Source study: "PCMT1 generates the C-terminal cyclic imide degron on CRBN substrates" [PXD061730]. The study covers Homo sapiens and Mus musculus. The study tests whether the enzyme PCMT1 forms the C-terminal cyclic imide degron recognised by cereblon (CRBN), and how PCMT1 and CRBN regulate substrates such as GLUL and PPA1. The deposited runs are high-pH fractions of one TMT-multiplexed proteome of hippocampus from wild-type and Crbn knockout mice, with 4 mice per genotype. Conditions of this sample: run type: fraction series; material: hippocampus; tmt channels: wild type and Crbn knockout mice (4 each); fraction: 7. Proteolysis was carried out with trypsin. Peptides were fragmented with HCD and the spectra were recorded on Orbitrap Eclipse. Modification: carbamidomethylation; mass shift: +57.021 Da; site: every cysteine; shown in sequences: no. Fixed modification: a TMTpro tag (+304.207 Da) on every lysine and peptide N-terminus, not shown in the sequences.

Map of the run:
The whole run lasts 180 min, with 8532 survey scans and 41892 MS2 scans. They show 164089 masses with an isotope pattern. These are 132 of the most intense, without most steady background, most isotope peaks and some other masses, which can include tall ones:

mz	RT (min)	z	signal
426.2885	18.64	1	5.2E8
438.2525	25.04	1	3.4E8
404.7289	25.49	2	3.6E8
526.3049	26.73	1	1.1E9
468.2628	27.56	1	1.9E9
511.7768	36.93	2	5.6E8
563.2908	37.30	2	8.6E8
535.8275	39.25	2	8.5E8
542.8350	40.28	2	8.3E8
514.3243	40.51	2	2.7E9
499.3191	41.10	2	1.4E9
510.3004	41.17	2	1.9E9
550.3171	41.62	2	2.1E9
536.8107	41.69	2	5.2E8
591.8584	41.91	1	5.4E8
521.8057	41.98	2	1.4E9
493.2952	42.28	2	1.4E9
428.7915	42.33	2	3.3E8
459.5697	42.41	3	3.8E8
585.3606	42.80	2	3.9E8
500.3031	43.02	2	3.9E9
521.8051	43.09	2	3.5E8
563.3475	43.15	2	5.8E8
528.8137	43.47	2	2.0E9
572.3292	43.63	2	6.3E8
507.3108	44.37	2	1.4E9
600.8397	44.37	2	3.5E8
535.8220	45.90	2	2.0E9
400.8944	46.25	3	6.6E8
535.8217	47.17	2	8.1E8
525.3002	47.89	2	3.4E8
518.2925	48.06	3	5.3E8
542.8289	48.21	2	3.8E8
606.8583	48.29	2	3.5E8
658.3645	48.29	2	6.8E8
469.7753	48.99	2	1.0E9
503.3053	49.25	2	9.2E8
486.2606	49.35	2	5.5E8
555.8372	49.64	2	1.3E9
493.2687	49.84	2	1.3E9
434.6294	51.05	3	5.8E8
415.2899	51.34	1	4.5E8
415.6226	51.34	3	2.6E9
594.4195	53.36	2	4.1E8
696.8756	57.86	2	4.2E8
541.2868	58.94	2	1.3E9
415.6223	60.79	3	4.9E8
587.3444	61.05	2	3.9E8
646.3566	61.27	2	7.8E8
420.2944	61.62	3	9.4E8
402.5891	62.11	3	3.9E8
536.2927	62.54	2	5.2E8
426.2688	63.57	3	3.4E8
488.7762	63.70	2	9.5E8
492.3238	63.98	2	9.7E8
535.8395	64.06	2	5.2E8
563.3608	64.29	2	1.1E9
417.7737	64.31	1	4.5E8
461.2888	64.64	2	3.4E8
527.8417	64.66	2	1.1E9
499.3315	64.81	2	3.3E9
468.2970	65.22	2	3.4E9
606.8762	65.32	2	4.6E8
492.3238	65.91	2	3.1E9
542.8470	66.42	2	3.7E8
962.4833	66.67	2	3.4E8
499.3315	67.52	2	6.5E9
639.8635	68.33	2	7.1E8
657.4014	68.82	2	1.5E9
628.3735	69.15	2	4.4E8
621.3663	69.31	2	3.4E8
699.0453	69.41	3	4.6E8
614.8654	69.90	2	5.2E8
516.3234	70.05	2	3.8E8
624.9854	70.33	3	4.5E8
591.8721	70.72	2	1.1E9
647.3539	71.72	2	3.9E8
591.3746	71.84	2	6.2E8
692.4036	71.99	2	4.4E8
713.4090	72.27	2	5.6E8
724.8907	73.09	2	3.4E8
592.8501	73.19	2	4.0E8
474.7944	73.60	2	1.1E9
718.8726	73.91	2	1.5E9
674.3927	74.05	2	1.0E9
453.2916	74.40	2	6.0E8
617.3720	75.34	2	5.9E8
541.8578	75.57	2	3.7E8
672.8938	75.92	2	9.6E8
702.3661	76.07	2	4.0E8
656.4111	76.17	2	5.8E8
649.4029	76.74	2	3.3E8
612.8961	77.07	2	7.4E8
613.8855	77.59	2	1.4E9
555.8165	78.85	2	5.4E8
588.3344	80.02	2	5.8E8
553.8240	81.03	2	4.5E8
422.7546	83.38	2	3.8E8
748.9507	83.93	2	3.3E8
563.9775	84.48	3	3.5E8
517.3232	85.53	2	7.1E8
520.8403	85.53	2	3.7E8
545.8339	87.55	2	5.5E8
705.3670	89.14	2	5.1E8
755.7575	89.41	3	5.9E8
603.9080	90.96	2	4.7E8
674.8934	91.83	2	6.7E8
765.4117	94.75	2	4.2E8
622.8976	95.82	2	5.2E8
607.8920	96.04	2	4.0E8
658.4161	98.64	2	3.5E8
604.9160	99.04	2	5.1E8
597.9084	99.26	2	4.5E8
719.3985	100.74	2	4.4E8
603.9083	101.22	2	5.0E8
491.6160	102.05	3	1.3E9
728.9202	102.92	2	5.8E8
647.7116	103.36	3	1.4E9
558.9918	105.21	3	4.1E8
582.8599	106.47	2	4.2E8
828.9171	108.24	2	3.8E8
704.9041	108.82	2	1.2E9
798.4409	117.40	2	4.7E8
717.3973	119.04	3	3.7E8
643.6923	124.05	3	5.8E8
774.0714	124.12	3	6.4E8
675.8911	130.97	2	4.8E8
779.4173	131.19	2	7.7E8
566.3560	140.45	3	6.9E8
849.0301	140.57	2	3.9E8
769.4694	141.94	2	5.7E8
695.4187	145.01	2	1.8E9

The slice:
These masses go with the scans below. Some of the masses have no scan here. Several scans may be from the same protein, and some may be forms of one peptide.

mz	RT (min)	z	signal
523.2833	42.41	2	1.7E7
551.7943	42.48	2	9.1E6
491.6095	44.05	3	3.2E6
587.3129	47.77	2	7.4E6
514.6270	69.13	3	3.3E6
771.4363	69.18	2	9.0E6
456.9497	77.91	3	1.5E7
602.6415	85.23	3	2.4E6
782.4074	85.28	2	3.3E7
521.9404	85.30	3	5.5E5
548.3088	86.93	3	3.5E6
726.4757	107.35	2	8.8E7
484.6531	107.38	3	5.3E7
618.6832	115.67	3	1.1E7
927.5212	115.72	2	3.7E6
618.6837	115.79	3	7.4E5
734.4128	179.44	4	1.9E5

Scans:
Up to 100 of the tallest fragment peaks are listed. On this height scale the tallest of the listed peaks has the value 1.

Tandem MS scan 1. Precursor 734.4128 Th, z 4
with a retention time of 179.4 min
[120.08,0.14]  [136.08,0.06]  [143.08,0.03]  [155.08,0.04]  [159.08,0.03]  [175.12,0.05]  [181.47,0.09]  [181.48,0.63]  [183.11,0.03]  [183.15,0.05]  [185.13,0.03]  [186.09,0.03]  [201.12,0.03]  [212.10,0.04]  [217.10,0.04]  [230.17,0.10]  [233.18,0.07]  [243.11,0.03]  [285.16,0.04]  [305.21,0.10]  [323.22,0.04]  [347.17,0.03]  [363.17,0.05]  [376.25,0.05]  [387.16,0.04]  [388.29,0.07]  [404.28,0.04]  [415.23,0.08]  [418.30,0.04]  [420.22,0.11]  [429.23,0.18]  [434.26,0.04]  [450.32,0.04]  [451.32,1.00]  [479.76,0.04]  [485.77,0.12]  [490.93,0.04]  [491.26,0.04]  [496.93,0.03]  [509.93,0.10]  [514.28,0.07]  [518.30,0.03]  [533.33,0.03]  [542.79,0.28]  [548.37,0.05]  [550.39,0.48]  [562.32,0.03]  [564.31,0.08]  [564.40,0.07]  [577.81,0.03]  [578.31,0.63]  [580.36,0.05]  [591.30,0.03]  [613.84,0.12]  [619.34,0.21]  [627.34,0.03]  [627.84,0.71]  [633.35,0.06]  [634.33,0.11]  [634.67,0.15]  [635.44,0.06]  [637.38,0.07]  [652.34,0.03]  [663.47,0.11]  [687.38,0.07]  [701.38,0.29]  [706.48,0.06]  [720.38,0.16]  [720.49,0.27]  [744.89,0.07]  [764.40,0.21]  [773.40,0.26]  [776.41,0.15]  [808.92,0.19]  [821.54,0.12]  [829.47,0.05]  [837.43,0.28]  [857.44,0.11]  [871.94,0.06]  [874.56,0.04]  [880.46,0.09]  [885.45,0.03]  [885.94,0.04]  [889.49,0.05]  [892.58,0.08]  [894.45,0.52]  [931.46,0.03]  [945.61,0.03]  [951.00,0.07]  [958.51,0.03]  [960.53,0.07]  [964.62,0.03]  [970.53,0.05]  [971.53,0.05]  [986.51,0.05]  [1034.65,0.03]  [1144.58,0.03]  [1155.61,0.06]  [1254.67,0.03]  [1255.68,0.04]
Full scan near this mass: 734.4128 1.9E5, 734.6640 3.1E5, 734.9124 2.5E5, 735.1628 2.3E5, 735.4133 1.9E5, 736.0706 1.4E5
Fragment annotation: 451.32 y1 +K | 550.39 y2 +V | 663.47 y3 +L | 720.49 y4 +G | 821.54 y5 +T | 892.58 y6 +A | 1034.65 y8 +AA | 434.26 b1 +E | 562.32 b2 +Q | 633.35 b3 +A | 720.38 b4 +S | 857.44 b5 +H | 429.23 b5^2+ | 970.53 b6 +L | 485.77 b6^2+ | 514.28 b7^2+ +G | 542.79 b8^2+ +G | 1155.61 b9 +A | 578.31 b9^2+ | 1254.67 b10 +V | 627.84 b10^2+ | 701.38 b11^2+ +F | 744.89 b12^2+ +S | 773.40 b13^2+ +G | 808.92 b14^2+ +A | 837.43 b15^2+ +G | 894.45 b16^2+ +N | 951.00 b17^2+ +I | 986.51 b18^2+ +A | 874.56 y6-H2O | 945.61 y7-H2O | 420.22 b5-H2O^2+ | 764.40 b13-H2O^2+ | 885.45 b16-H2O^2+ | 885.94 b16-NH3^2+ | 143.08 internal AA | 159.08 internal AS | 185.13 internal IA | 186.09 internal GGA | 243.11 internal AGN | 285.16 internal GNI | 363.17 internal FSGA | 120.08 imm F | 305.21 tag ion | 971.53 b6 13C | 1255.68 b10 13C
Potential peptides:
1) EQASHLGGAVFSGAGNIAAATGLVK (99%)
Source protein: Beta-synuclein (Sncb, Q91ZZ3)

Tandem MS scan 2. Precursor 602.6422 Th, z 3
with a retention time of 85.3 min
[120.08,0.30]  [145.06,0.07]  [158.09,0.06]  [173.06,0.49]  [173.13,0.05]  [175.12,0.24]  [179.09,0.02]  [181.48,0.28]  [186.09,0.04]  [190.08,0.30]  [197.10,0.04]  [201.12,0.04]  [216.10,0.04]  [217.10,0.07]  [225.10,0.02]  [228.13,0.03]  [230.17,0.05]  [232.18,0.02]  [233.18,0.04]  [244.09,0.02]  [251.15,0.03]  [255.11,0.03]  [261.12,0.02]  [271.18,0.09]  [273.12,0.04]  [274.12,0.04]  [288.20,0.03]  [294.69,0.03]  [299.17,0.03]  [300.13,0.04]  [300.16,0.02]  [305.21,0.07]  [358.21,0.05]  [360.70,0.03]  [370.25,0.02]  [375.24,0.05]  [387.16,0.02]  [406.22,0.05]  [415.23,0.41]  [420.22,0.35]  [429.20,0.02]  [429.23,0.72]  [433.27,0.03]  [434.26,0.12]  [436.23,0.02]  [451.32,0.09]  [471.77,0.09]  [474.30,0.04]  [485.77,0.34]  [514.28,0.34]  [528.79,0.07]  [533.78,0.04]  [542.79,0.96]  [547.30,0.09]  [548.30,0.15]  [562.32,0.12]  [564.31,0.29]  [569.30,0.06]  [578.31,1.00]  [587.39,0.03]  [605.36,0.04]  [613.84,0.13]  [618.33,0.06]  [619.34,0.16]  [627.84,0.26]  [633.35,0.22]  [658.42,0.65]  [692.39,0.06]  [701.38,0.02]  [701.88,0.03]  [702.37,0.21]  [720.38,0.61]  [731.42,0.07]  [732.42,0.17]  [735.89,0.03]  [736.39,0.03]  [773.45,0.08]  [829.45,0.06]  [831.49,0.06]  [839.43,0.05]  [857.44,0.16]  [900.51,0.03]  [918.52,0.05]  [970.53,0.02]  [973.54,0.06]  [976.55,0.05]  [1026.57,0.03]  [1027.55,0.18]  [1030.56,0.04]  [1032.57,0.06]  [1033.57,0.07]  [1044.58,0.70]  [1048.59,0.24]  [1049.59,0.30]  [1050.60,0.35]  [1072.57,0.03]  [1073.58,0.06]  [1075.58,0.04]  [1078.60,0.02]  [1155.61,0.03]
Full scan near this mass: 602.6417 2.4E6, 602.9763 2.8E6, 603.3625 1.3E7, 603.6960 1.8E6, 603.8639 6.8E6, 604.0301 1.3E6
Compared with scan 1, this peptide measures about 1128.72 Da lighter. The peaks in common include that scan's b6, b6^2+, b7^2+, b8^2+, b9, b9^2+, b10^2+ and b11^2+.
Fragment annotation: 190.08 y2 +GN | 261.12 y3 +A | 434.26 b1 +E | 562.32 b2 +Q | 633.35 b3 +A | 720.38 b4 +S | 857.44 b5 +H | 429.23 b5^2+ | 970.53 b6 +L | 485.77 b6^2+ | 1027.55 b7 +G | 514.28 b7^2+ | 542.79 b8^2+ +G | 1155.61 b9 +A | 578.31 b9^2+ | 627.84 b10^2+ +V | 701.38 b11^2+ +F | 173.06 y2-NH3 | 244.09 y3-NH3 | 300.13 y4-H2O | 387.16 y5-H2O | 702.37 b4-H2O | 839.43 b5-H2O | 420.22 b5-H2O^2+ | 533.78 b8-H2O^2+ | 569.30 b9-H2O^2+ | 735.89 b12-H2O^2+ | 605.36 a3 | 692.39 a4 | 829.45 a5 | 145.06 internal SG | 186.09 internal GGA | 197.10 internal SH-CO | 216.10 internal SGA | 225.10 internal SH | 228.13 internal LGG | 251.15 internal HL | 273.12 internal SGAG | 299.17 internal LGGA | 120.08 imm F | 305.21 tag ion | 701.88 b11^2+ 13C | 736.39 b12-H2O^2+ 13C
Potential peptides:
1) EQASHLGGAVFSGAGN (99%)
Source protein: Beta-synuclein (Sncb, Q91ZZ3)

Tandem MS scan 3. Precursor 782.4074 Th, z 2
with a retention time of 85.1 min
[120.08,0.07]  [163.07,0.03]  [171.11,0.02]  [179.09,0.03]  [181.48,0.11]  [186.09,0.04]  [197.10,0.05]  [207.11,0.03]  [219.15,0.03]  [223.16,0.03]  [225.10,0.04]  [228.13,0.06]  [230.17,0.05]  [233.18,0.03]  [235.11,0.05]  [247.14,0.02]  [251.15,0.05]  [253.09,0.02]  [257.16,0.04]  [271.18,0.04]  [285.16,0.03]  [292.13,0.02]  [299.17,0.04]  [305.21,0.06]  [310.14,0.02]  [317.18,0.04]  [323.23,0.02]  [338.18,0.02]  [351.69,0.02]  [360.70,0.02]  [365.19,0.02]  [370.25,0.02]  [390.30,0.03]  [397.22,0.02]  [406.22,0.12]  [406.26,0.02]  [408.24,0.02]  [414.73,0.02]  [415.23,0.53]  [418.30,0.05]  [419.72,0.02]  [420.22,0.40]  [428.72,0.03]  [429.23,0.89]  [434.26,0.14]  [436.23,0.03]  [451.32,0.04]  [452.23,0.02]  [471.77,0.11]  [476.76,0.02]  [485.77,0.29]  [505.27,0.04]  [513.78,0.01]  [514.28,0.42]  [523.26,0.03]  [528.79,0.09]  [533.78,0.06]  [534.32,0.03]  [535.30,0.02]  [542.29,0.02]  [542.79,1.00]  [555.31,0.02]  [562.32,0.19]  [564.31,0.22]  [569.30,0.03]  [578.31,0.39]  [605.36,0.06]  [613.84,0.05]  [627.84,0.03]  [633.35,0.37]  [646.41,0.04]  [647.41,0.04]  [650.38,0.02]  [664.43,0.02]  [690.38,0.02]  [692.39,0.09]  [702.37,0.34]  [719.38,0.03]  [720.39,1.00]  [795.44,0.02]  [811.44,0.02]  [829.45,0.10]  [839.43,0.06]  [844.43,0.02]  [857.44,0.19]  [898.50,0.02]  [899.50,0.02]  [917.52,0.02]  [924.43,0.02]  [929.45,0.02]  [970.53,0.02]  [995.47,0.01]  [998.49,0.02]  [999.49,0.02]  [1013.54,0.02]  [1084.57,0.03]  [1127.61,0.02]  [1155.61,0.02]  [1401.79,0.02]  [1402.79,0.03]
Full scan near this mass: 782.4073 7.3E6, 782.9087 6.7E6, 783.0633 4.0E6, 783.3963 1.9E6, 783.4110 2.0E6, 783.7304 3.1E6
Compared with scan 2, the neutral mass is about 242.10 Da lighter. Recurring here: that scan's b5, b6, b6^2+, b7^2+, b8^2+, b9, b9^2+ and b10^2+.
Fragment annotation: 163.07 y2 +SG | 310.14 y3 +F | 844.43 y9 | 434.26 b1 +E | 562.32 b2 +Q | 633.35 b3 +A | 720.39 b4 +S | 857.44 b5 +H | 970.53 b6 +L | 485.77 b6^2+ | 514.28 b7^2+ +G | 1084.57 b8 +G | 542.79 b8^2+ | 1155.61 b9 +A | 578.31 b9^2+ | 627.84 b10^2+ +V | 292.13 y3-H2O | 702.37 b4-H2O | 839.43 b5-H2O | 476.76 b6-H2O^2+ | 505.27 b7-H2O^2+ | 533.78 b8-H2O^2+ | 569.30 b9-H2O^2+ | 406.26 a1 | 534.32 a2 | 605.36 a3 | 692.39 a4 | 829.45 a5 | 1127.61 a9 | 171.11 internal LG | 186.09 internal GGA | 197.10 internal SH-CO | 207.11 internal FS-CO | 219.15 internal VF-CO | 223.16 internal HL-CO | 225.10 internal SH | 228.13 internal LGG | 235.11 internal FS | 247.14 internal VF | 251.15 internal HL | 285.16 internal GGAV | 299.17 internal LGGA | 338.18 internal SHL | 365.19 internal HLGG | 120.08 imm F | 305.21 tag ion
Potential peptides:
1) EQASHLGGAVFSG (99%)
Source protein: Beta-synuclein (Sncb, Q91ZZ3)

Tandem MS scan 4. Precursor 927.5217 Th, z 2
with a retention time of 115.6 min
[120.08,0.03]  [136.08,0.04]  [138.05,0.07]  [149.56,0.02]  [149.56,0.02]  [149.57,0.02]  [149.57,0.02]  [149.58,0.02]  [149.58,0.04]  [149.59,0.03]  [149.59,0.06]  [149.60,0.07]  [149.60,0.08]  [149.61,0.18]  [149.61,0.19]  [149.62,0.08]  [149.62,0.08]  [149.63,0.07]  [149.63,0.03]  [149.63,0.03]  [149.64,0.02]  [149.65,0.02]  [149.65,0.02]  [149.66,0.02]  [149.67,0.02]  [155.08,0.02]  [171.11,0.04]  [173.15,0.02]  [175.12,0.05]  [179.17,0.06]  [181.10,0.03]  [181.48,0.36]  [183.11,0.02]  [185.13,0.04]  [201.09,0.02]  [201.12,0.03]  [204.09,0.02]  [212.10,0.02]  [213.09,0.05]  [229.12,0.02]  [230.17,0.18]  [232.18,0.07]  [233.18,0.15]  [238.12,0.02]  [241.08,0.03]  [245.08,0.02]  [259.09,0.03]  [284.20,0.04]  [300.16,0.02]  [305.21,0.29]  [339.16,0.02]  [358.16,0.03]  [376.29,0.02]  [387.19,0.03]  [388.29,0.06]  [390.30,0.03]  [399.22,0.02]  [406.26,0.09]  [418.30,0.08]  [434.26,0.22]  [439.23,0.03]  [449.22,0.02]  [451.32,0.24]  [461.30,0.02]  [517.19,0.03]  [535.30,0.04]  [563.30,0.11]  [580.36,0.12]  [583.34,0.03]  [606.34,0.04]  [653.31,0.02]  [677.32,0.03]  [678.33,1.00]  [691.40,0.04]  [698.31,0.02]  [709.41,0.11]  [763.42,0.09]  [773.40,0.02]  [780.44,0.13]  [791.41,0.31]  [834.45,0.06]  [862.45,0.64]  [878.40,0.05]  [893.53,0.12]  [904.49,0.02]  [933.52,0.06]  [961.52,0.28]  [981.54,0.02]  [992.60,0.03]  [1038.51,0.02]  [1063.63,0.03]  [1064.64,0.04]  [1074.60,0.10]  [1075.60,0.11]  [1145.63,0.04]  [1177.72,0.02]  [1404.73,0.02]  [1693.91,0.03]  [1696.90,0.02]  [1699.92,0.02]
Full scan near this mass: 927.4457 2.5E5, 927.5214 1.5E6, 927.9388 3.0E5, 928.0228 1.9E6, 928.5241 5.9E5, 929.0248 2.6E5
Fragment annotation: 451.32 y1 +K | 580.36 y2 +E | 709.41 y3 +E | 780.44 y4 +A | 893.53 y5 +L | 992.60 y6 +V | 1063.63 y7 +A | 434.26 b1 +E | 563.30 b2 +E | 678.33 b3 +D | 791.41 b4 +I | 862.45 b5 +A | 961.52 b6 +V | 1074.60 b7 +L | 1145.63 b8 +A | 691.40 y3-H2O | 763.42 y4-NH3 | 773.40 b4-H2O | 406.26 a1 | 535.30 a2 | 834.45 a5 | 933.52 a6 | 171.11 internal AV | 185.13 internal IA | 201.09 internal AE | 201.12 internal DI-CO | 229.12 internal DI | 241.08 internal EE-H2O | 245.08 internal ED | 259.09 internal EE | 284.20 internal IAV | 300.16 internal DIA | 358.16 internal EDI | 399.22 internal DIAV | 305.21 tag ion | 1064.64 y7 13C | 1075.60 b7 13C
Potential peptides:
1) EEDIAVLAEEK (99%)
Source protein: WD repeat-containing protein 48 (Wdr48, Q8BH57)

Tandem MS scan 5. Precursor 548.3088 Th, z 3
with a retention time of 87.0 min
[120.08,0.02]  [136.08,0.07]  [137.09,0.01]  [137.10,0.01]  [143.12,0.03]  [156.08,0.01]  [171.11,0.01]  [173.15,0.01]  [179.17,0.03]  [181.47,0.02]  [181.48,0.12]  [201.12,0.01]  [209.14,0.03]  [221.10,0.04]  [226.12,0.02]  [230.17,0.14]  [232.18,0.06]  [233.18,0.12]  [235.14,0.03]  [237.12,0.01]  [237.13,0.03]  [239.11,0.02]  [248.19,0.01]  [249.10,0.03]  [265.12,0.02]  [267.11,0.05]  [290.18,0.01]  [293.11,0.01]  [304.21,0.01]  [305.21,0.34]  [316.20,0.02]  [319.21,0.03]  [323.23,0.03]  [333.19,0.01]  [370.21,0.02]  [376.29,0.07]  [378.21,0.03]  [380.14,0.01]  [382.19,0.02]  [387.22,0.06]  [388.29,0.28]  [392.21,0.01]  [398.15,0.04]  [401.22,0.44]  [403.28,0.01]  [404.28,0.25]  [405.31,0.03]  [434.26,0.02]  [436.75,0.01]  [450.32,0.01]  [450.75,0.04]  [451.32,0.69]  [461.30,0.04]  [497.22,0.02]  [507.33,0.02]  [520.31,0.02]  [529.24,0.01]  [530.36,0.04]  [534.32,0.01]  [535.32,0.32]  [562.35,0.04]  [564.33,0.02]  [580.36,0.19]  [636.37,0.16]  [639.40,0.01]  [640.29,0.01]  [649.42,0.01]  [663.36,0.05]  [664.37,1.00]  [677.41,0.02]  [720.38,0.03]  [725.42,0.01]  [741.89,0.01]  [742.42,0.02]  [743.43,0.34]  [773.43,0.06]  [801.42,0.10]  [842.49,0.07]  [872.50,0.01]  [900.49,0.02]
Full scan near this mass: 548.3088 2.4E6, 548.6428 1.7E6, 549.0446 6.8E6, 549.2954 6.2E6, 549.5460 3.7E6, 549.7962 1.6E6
Fragment annotation: 451.32 y1 +K | 580.36 y2 +E | 743.43 y3 +Y | 842.49 y4 +V | 404.28 b1 +V | 535.32 b2 +M | 664.37 b3 +E | 801.42 b4 +H | 401.22 b4^2+ | 900.49 b5 +V | 450.75 b5^2+ | 562.35 y2-H2O | 725.42 y3-H2O | 392.21 b4-H2O^2+ | 376.29 a1 | 507.33 a2 | 636.37 a3 | 773.43 a4 | 872.50 a5 | 209.14 internal HV-CO | 237.13 internal HV | 239.11 internal EH-CO | 249.10 internal EH-H2O | 265.12 internal YE-CO | 267.11 internal EH | 293.11 internal YE | 380.14 internal MEH-H2O | 398.15 internal MEH | 497.22 internal MEHV | 529.24 internal EHVY | 136.08 imm Y | 305.21 tag ion
Potential peptides:
1) VMEHVYEK (99%)
Source protein: WD repeat-containing protein 48 (Wdr48, Q8BH57)

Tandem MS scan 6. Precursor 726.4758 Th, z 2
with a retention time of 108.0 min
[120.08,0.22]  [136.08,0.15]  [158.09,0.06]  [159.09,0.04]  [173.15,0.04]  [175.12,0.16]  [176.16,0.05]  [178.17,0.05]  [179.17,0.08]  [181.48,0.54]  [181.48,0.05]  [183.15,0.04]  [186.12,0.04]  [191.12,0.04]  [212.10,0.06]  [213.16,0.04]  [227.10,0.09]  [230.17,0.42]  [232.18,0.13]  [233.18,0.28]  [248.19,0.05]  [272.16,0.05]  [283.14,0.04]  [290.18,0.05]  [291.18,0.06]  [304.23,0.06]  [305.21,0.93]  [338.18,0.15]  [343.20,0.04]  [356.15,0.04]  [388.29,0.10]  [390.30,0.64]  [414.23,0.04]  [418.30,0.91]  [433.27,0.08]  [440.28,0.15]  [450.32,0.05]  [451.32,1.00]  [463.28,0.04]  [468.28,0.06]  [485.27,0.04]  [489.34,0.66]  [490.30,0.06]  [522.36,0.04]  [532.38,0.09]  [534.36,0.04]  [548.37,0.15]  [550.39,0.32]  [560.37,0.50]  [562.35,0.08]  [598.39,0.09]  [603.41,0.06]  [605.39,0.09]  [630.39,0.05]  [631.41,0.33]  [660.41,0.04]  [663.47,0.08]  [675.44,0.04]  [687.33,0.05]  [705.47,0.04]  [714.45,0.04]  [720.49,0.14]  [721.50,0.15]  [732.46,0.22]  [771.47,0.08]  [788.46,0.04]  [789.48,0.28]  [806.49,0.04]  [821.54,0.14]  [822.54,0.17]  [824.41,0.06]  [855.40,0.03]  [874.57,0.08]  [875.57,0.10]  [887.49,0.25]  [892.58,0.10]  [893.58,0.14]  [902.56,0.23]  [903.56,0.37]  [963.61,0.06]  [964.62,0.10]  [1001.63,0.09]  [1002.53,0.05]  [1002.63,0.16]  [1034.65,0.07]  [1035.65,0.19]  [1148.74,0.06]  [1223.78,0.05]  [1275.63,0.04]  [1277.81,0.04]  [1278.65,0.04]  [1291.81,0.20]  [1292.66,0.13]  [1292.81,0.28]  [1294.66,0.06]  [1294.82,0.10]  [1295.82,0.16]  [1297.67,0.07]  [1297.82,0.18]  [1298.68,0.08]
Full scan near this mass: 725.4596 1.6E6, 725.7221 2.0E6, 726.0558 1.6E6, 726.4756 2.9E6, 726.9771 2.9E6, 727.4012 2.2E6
Compared with scan 1, this peptide measures about 1482.69 Da lighter. Recurring here: that scan's y1, y2, y3, y4, y5, y6 and y8.
Fragment annotation: 451.32 y1 +K | 550.39 y2 +V | 663.47 y3 +L | 720.49 y4 +G | 821.54 y5 +T | 892.58 y6 +A | 963.61 y7 +A | 1034.65 y8 +A | 418.30 b1 +I | 489.34 b2 +A | 560.37 b3 +A | 631.41 b4 +A | 732.46 b5 +T | 789.48 b6 +G | 902.56 b7 +L | 1001.63 b8 +V | 874.57 y6-H2O | 714.45 b5-H2O | 771.47 b6-H2O | 390.30 a1 | 532.38 a3 | 603.41 a4 | 213.16 internal LV | 272.16 internal TGL | 343.20 internal ATGL | 305.21 tag ion
Potential peptides:
1) IAAATGLVK (99%)
Source protein: Beta-synuclein (Sncb, Q91ZZ3)

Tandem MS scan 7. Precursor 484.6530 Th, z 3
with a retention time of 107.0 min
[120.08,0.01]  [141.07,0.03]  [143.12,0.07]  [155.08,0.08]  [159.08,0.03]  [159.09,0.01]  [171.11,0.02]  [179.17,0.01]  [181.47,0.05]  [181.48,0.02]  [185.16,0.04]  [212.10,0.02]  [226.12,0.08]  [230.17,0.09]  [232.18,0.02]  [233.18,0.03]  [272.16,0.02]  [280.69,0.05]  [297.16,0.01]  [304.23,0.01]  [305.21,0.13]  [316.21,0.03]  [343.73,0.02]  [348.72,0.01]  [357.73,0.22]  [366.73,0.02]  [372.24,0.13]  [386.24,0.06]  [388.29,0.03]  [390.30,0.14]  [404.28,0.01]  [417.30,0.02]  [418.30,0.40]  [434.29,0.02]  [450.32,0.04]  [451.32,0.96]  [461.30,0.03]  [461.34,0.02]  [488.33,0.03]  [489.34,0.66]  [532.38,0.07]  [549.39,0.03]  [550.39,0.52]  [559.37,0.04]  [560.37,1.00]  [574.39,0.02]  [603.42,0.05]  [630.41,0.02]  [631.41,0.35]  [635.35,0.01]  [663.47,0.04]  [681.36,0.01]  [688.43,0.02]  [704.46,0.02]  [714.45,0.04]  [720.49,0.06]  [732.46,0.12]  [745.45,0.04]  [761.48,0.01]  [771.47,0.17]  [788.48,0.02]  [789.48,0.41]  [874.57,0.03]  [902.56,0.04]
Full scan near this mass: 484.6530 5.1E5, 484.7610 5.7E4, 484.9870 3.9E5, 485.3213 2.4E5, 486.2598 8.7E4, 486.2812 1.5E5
The same neutral mass as scan 6, at another charge. The peaks in common include scan 6's b4, b5, b6, b7, y1, y2, y3 and y4.
Fragment annotation: 451.32 y1 +K | 550.39 y2 +V | 663.47 y3 +L | 720.49 y4 +G | 418.30 b1 +I | 489.34 b2 +A | 560.37 b3 +A | 631.41 b4 +A | 732.46 b5 +T | 789.48 b6 +G | 902.56 b7 +L | 434.29 y1-NH3 | 874.57 y6-H2O | 714.45 b5-H2O | 771.47 b6-H2O | 390.30 a1 | 461.34 a2 | 532.38 a3 | 603.42 a4 | 704.46 a5 | 761.48 a6 | 141.07 internal TG-H2O | 143.12 internal GL-CO | 159.08 internal TG | 171.11 internal GL | 272.16 internal TGL | 305.21 tag ion
Potential peptides:
1) IAAATGLVK (99%)
Source protein: Beta-synuclein (Sncb, Q91ZZ3)

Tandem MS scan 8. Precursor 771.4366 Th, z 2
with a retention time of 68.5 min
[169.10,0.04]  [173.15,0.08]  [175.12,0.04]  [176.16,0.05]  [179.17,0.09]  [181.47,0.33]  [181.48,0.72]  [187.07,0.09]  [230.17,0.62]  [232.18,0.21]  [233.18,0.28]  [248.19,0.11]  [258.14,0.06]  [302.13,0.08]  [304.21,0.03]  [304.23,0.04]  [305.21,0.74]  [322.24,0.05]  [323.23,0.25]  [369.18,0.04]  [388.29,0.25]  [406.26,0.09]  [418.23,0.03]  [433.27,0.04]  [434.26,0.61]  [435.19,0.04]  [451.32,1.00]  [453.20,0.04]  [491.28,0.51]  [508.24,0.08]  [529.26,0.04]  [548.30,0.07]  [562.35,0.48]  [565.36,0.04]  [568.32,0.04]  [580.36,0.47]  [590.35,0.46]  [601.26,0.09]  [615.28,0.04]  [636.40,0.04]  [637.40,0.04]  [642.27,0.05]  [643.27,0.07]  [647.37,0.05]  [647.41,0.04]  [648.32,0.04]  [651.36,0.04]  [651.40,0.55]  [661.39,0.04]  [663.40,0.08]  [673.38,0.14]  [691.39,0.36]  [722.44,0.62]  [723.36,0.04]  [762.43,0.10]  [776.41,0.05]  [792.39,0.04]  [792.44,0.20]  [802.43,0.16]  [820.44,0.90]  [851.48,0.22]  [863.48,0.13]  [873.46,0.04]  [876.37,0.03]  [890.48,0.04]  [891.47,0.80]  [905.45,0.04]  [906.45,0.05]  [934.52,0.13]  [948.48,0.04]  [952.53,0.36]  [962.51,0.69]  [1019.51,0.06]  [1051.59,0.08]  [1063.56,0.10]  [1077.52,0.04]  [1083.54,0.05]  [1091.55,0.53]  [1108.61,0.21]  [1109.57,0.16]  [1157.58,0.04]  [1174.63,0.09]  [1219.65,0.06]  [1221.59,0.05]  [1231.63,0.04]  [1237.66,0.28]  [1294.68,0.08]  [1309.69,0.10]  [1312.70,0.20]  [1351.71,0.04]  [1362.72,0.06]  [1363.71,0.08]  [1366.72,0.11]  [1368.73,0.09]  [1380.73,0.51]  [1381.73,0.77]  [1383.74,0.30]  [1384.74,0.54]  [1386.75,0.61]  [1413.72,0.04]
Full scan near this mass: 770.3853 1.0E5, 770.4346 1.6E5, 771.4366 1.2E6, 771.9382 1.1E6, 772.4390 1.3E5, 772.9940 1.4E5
Fragment annotation: 451.32 y1 +K | 580.36 y2 +E | 651.40 y3 +A | 722.44 y4 +A | 851.48 y5 +E | 952.53 y6 +T | 1051.59 y7 +V | 1108.61 y8 +G | 434.26 b1 +Q(deam) | 491.28 b2 +G | 590.35 b3 +V | 691.39 b4 +T | 820.44 b5 +E | 891.47 b6 +A | 962.51 b7 +A | 1091.55 b8 +E | 934.52 y6-H2O | 673.38 b4-H2O | 802.43 b5-H2O | 873.46 b6-H2O | 406.26 a1 | 562.35 a3 | 663.40 a4 | 792.44 a5 | 863.48 a6 | 1063.56 a8 | 762.43 prec-H2O^2+ | 258.14 internal GVT | 302.13 internal TEA | 305.21 tag ion
Potential peptides:
1) Q(deam)GVTEAAEK (99%)
Source protein: Beta-synuclein (Sncb, Q91ZZ3) (or a close relative)

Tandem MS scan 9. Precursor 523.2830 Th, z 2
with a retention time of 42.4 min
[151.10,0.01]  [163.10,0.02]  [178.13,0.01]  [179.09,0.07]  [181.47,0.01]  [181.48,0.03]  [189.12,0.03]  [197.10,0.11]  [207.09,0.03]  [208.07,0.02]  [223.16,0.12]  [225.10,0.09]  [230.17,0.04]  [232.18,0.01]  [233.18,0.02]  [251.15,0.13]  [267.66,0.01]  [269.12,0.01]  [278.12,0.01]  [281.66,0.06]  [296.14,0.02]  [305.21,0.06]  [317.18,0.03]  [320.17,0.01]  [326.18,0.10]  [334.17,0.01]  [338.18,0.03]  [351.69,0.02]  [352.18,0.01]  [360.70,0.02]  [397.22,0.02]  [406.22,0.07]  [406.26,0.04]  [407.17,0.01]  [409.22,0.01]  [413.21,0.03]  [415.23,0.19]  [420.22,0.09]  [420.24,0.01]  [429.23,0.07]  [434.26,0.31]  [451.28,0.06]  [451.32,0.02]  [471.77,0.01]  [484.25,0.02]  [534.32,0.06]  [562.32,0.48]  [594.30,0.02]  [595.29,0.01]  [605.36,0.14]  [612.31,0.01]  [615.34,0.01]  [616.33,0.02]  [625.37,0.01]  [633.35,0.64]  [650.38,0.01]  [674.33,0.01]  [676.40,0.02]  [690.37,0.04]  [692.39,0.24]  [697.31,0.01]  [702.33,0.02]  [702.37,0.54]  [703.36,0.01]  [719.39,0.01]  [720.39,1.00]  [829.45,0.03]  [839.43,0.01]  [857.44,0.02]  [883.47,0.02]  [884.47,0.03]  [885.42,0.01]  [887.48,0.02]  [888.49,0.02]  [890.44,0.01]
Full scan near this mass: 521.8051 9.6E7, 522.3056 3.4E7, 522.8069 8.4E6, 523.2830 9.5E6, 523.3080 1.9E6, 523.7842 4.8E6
Compared with scan 3, the neutral mass is about 518.25 Da lighter. Recurring here: scan 3's b1, b2, b3, b4 and b5. Shifted by that mass: that scan's y9 to 326.18 (y3 here).
Fragment annotation: 189.12 y2 +LG | 326.18 y3 +H | 413.21 y4 +S | 484.25 y5 +A | 612.31 y6 +Q | 434.26 b1 +E | 562.32 b2 +Q | 633.35 b3 +A | 720.39 b4 +S | 857.44 b5 +H | 429.23 b5^2+ | 594.30 y6-H2O | 595.29 y6-NH3 | 615.34 b3-H2O | 616.33 b3-NH3 | 702.37 b4-H2O | 703.36 b4-NH3 | 839.43 b5-H2O | 420.22 b5-H2O^2+ | 406.26 a1 | 534.32 a2 | 605.36 a3 | 692.39 a4 | 829.45 a5 | 197.10 internal SH-CO | 207.09 internal SH-H2O | 223.16 internal HL-CO | 225.10 internal SH | 251.15 internal HL | 278.12 internal ASH-H2O | 296.14 internal ASH | 320.17 internal SHL-H2O | 338.18 internal SHL | 409.22 internal ASHL | 305.21 tag ion
Potential peptides:
1) EQASHLG (98%)
Source protein: Beta-synuclein (Sncb, Q91ZZ3)

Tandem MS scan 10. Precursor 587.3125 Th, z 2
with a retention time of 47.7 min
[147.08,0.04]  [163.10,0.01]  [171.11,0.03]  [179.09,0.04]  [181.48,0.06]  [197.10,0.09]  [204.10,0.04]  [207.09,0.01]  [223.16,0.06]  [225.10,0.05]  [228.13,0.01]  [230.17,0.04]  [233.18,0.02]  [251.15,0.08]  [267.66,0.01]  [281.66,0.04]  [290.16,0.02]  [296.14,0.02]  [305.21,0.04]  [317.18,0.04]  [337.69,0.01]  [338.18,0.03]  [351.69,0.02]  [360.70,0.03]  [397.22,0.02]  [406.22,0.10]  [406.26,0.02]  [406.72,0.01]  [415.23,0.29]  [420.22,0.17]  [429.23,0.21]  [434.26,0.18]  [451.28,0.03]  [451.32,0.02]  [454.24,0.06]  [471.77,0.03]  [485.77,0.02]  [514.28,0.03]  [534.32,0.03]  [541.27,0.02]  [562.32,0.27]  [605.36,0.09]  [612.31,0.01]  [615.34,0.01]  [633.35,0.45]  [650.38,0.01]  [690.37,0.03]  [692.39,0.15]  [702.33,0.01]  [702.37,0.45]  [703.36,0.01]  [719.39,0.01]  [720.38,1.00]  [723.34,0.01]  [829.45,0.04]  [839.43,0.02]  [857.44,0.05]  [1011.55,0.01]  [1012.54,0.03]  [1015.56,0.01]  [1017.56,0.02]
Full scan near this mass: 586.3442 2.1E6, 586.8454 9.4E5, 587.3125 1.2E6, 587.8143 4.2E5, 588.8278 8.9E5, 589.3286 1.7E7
Relative to scan 9, the neutral mass is about 128.06 Da heavier. Shared peaks include scan 9's b1, b2, b3, b4, b5 and b5^2+. Shifted by that mass: that scan's y2 to 317.18 (y4 here), y3 to 454.24 (y5 here), y4 to 541.27 (y6 here), y5 to 612.31 (y7 here).
Fragment annotation: 147.08 y2 +GA | 204.10 y3 +G | 317.18 y4 +L | 454.24 y5 +H | 541.27 y6 +S | 612.31 y7 +A | 434.26 b1 +E | 562.32 b2 +Q | 633.35 b3 +A | 720.38 b4 +S | 857.44 b5 +H | 429.23 b5^2+ | 485.77 b6^2+ +L | 514.28 b7^2+ +G | 723.34 y8-NH3 | 615.34 b3-H2O | 702.37 b4-H2O | 703.36 b4-NH3 | 839.43 b5-H2O | 420.22 b5-H2O^2+ | 406.26 a1 | 534.32 a2 | 605.36 a3 | 692.39 a4 | 829.45 a5 | 171.11 internal LG | 197.10 internal SH-CO | 207.09 internal SH-H2O | 223.16 internal HL-CO | 225.10 internal SH | 228.13 internal LGG | 251.15 internal HL | 296.14 internal ASH | 338.18 internal SHL | 305.21 tag ion
Potential peptides:
1) EQASHLGGA (99%)
Source protein: Beta-synuclein (Sncb, Q91ZZ3)

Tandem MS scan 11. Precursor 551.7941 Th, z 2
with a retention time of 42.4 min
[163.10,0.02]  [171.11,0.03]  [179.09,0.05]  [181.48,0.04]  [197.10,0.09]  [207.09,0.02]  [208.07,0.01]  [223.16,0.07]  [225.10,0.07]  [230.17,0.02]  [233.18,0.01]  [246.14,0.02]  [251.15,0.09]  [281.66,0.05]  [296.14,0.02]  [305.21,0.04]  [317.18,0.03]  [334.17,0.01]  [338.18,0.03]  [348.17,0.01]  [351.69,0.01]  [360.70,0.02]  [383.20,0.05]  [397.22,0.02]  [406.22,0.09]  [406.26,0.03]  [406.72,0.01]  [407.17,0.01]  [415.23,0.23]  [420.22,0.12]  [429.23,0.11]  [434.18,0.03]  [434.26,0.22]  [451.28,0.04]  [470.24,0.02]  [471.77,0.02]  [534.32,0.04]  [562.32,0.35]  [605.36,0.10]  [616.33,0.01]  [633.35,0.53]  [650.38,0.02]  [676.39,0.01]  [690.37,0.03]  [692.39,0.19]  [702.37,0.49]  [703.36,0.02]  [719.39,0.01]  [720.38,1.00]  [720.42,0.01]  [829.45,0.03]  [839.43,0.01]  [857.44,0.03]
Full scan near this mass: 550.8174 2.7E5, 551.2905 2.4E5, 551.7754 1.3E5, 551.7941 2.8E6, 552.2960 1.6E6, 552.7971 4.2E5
Compared with scan 9, the neutral mass is about 57.02 Da heavier. The peaks in common include scan 9's b1, b2, b3, b4, b5 and b5^2+. Moved by the same mass: that scan's y2 to 246.14 (y3 here), y3 to 383.20 (y4 here), y4 to 470.24 (y5 here).
Fragment annotation: 246.14 y3 +LGG | 383.20 y4 +H | 470.24 y5 +S | 434.26 b1 +E | 562.32 b2 +Q | 633.35 b3 +A | 720.38 b4 +S | 857.44 b5 +H | 429.23 b5^2+ | 616.33 b3-NH3 | 702.37 b4-H2O | 703.36 b4-NH3 | 839.43 b5-H2O | 420.22 b5-H2O^2+ | 406.26 a1 | 534.32 a2 | 605.36 a3 | 692.39 a4 | 829.45 a5 | 171.11 internal LG | 197.10 internal SH-CO | 207.09 internal SH-H2O | 223.16 internal HL-CO | 225.10 internal SH | 251.15 internal HL | 296.14 internal ASH | 338.18 internal SHL | 305.21 tag ion
Potential peptides:
1) EQASHLGG (98%)
Source protein: Beta-synuclein (Sncb, Q91ZZ3)

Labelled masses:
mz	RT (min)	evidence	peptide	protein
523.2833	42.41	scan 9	EQASHLG	Sncb
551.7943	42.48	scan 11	EQASHLGG	Sncb
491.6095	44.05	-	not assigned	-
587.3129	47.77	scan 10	EQASHLGGA	Sncb
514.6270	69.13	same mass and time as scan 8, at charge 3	Q(deam)GVTEAAEK	Sncb (or a close relative)
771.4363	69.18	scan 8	Q(deam)GVTEAAEK	Sncb (or a close relative)
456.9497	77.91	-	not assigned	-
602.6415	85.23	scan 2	EQASHLGGAVFSGAGN	Sncb
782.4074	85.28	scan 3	EQASHLGGAVFSG	Sncb
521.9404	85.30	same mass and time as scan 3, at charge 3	EQASHLGGAVFSG	Sncb
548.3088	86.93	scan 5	VMEHVYEK	Wdr48
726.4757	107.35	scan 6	IAAATGLVK	Sncb
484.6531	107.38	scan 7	IAAATGLVK	Sncb
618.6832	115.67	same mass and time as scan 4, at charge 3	EEDIAVLAEEK	Wdr48
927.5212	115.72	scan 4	EEDIAVLAEEK	Wdr48
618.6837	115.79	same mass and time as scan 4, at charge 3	EEDIAVLAEEK	Wdr48
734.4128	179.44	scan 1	EQASHLGGAVFSGAGNIAAATGLVK	Sncb

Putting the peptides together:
- Scans 1, 2, 3, 6, 7, 8, 9, 10 and 11: 8 peptides of Beta-synuclein (Sncb, Q91ZZ3). These scans cover residues 24-32 and 60-84 of its 133 residues. 1 of the peptides could also come from a close relative.
- Scans 4 and 5: 2 peptides of WD repeat-containing protein 48 (Wdr48, Q8BH57). These scans cover residues 596-603 and 627-637 of its 676 residues.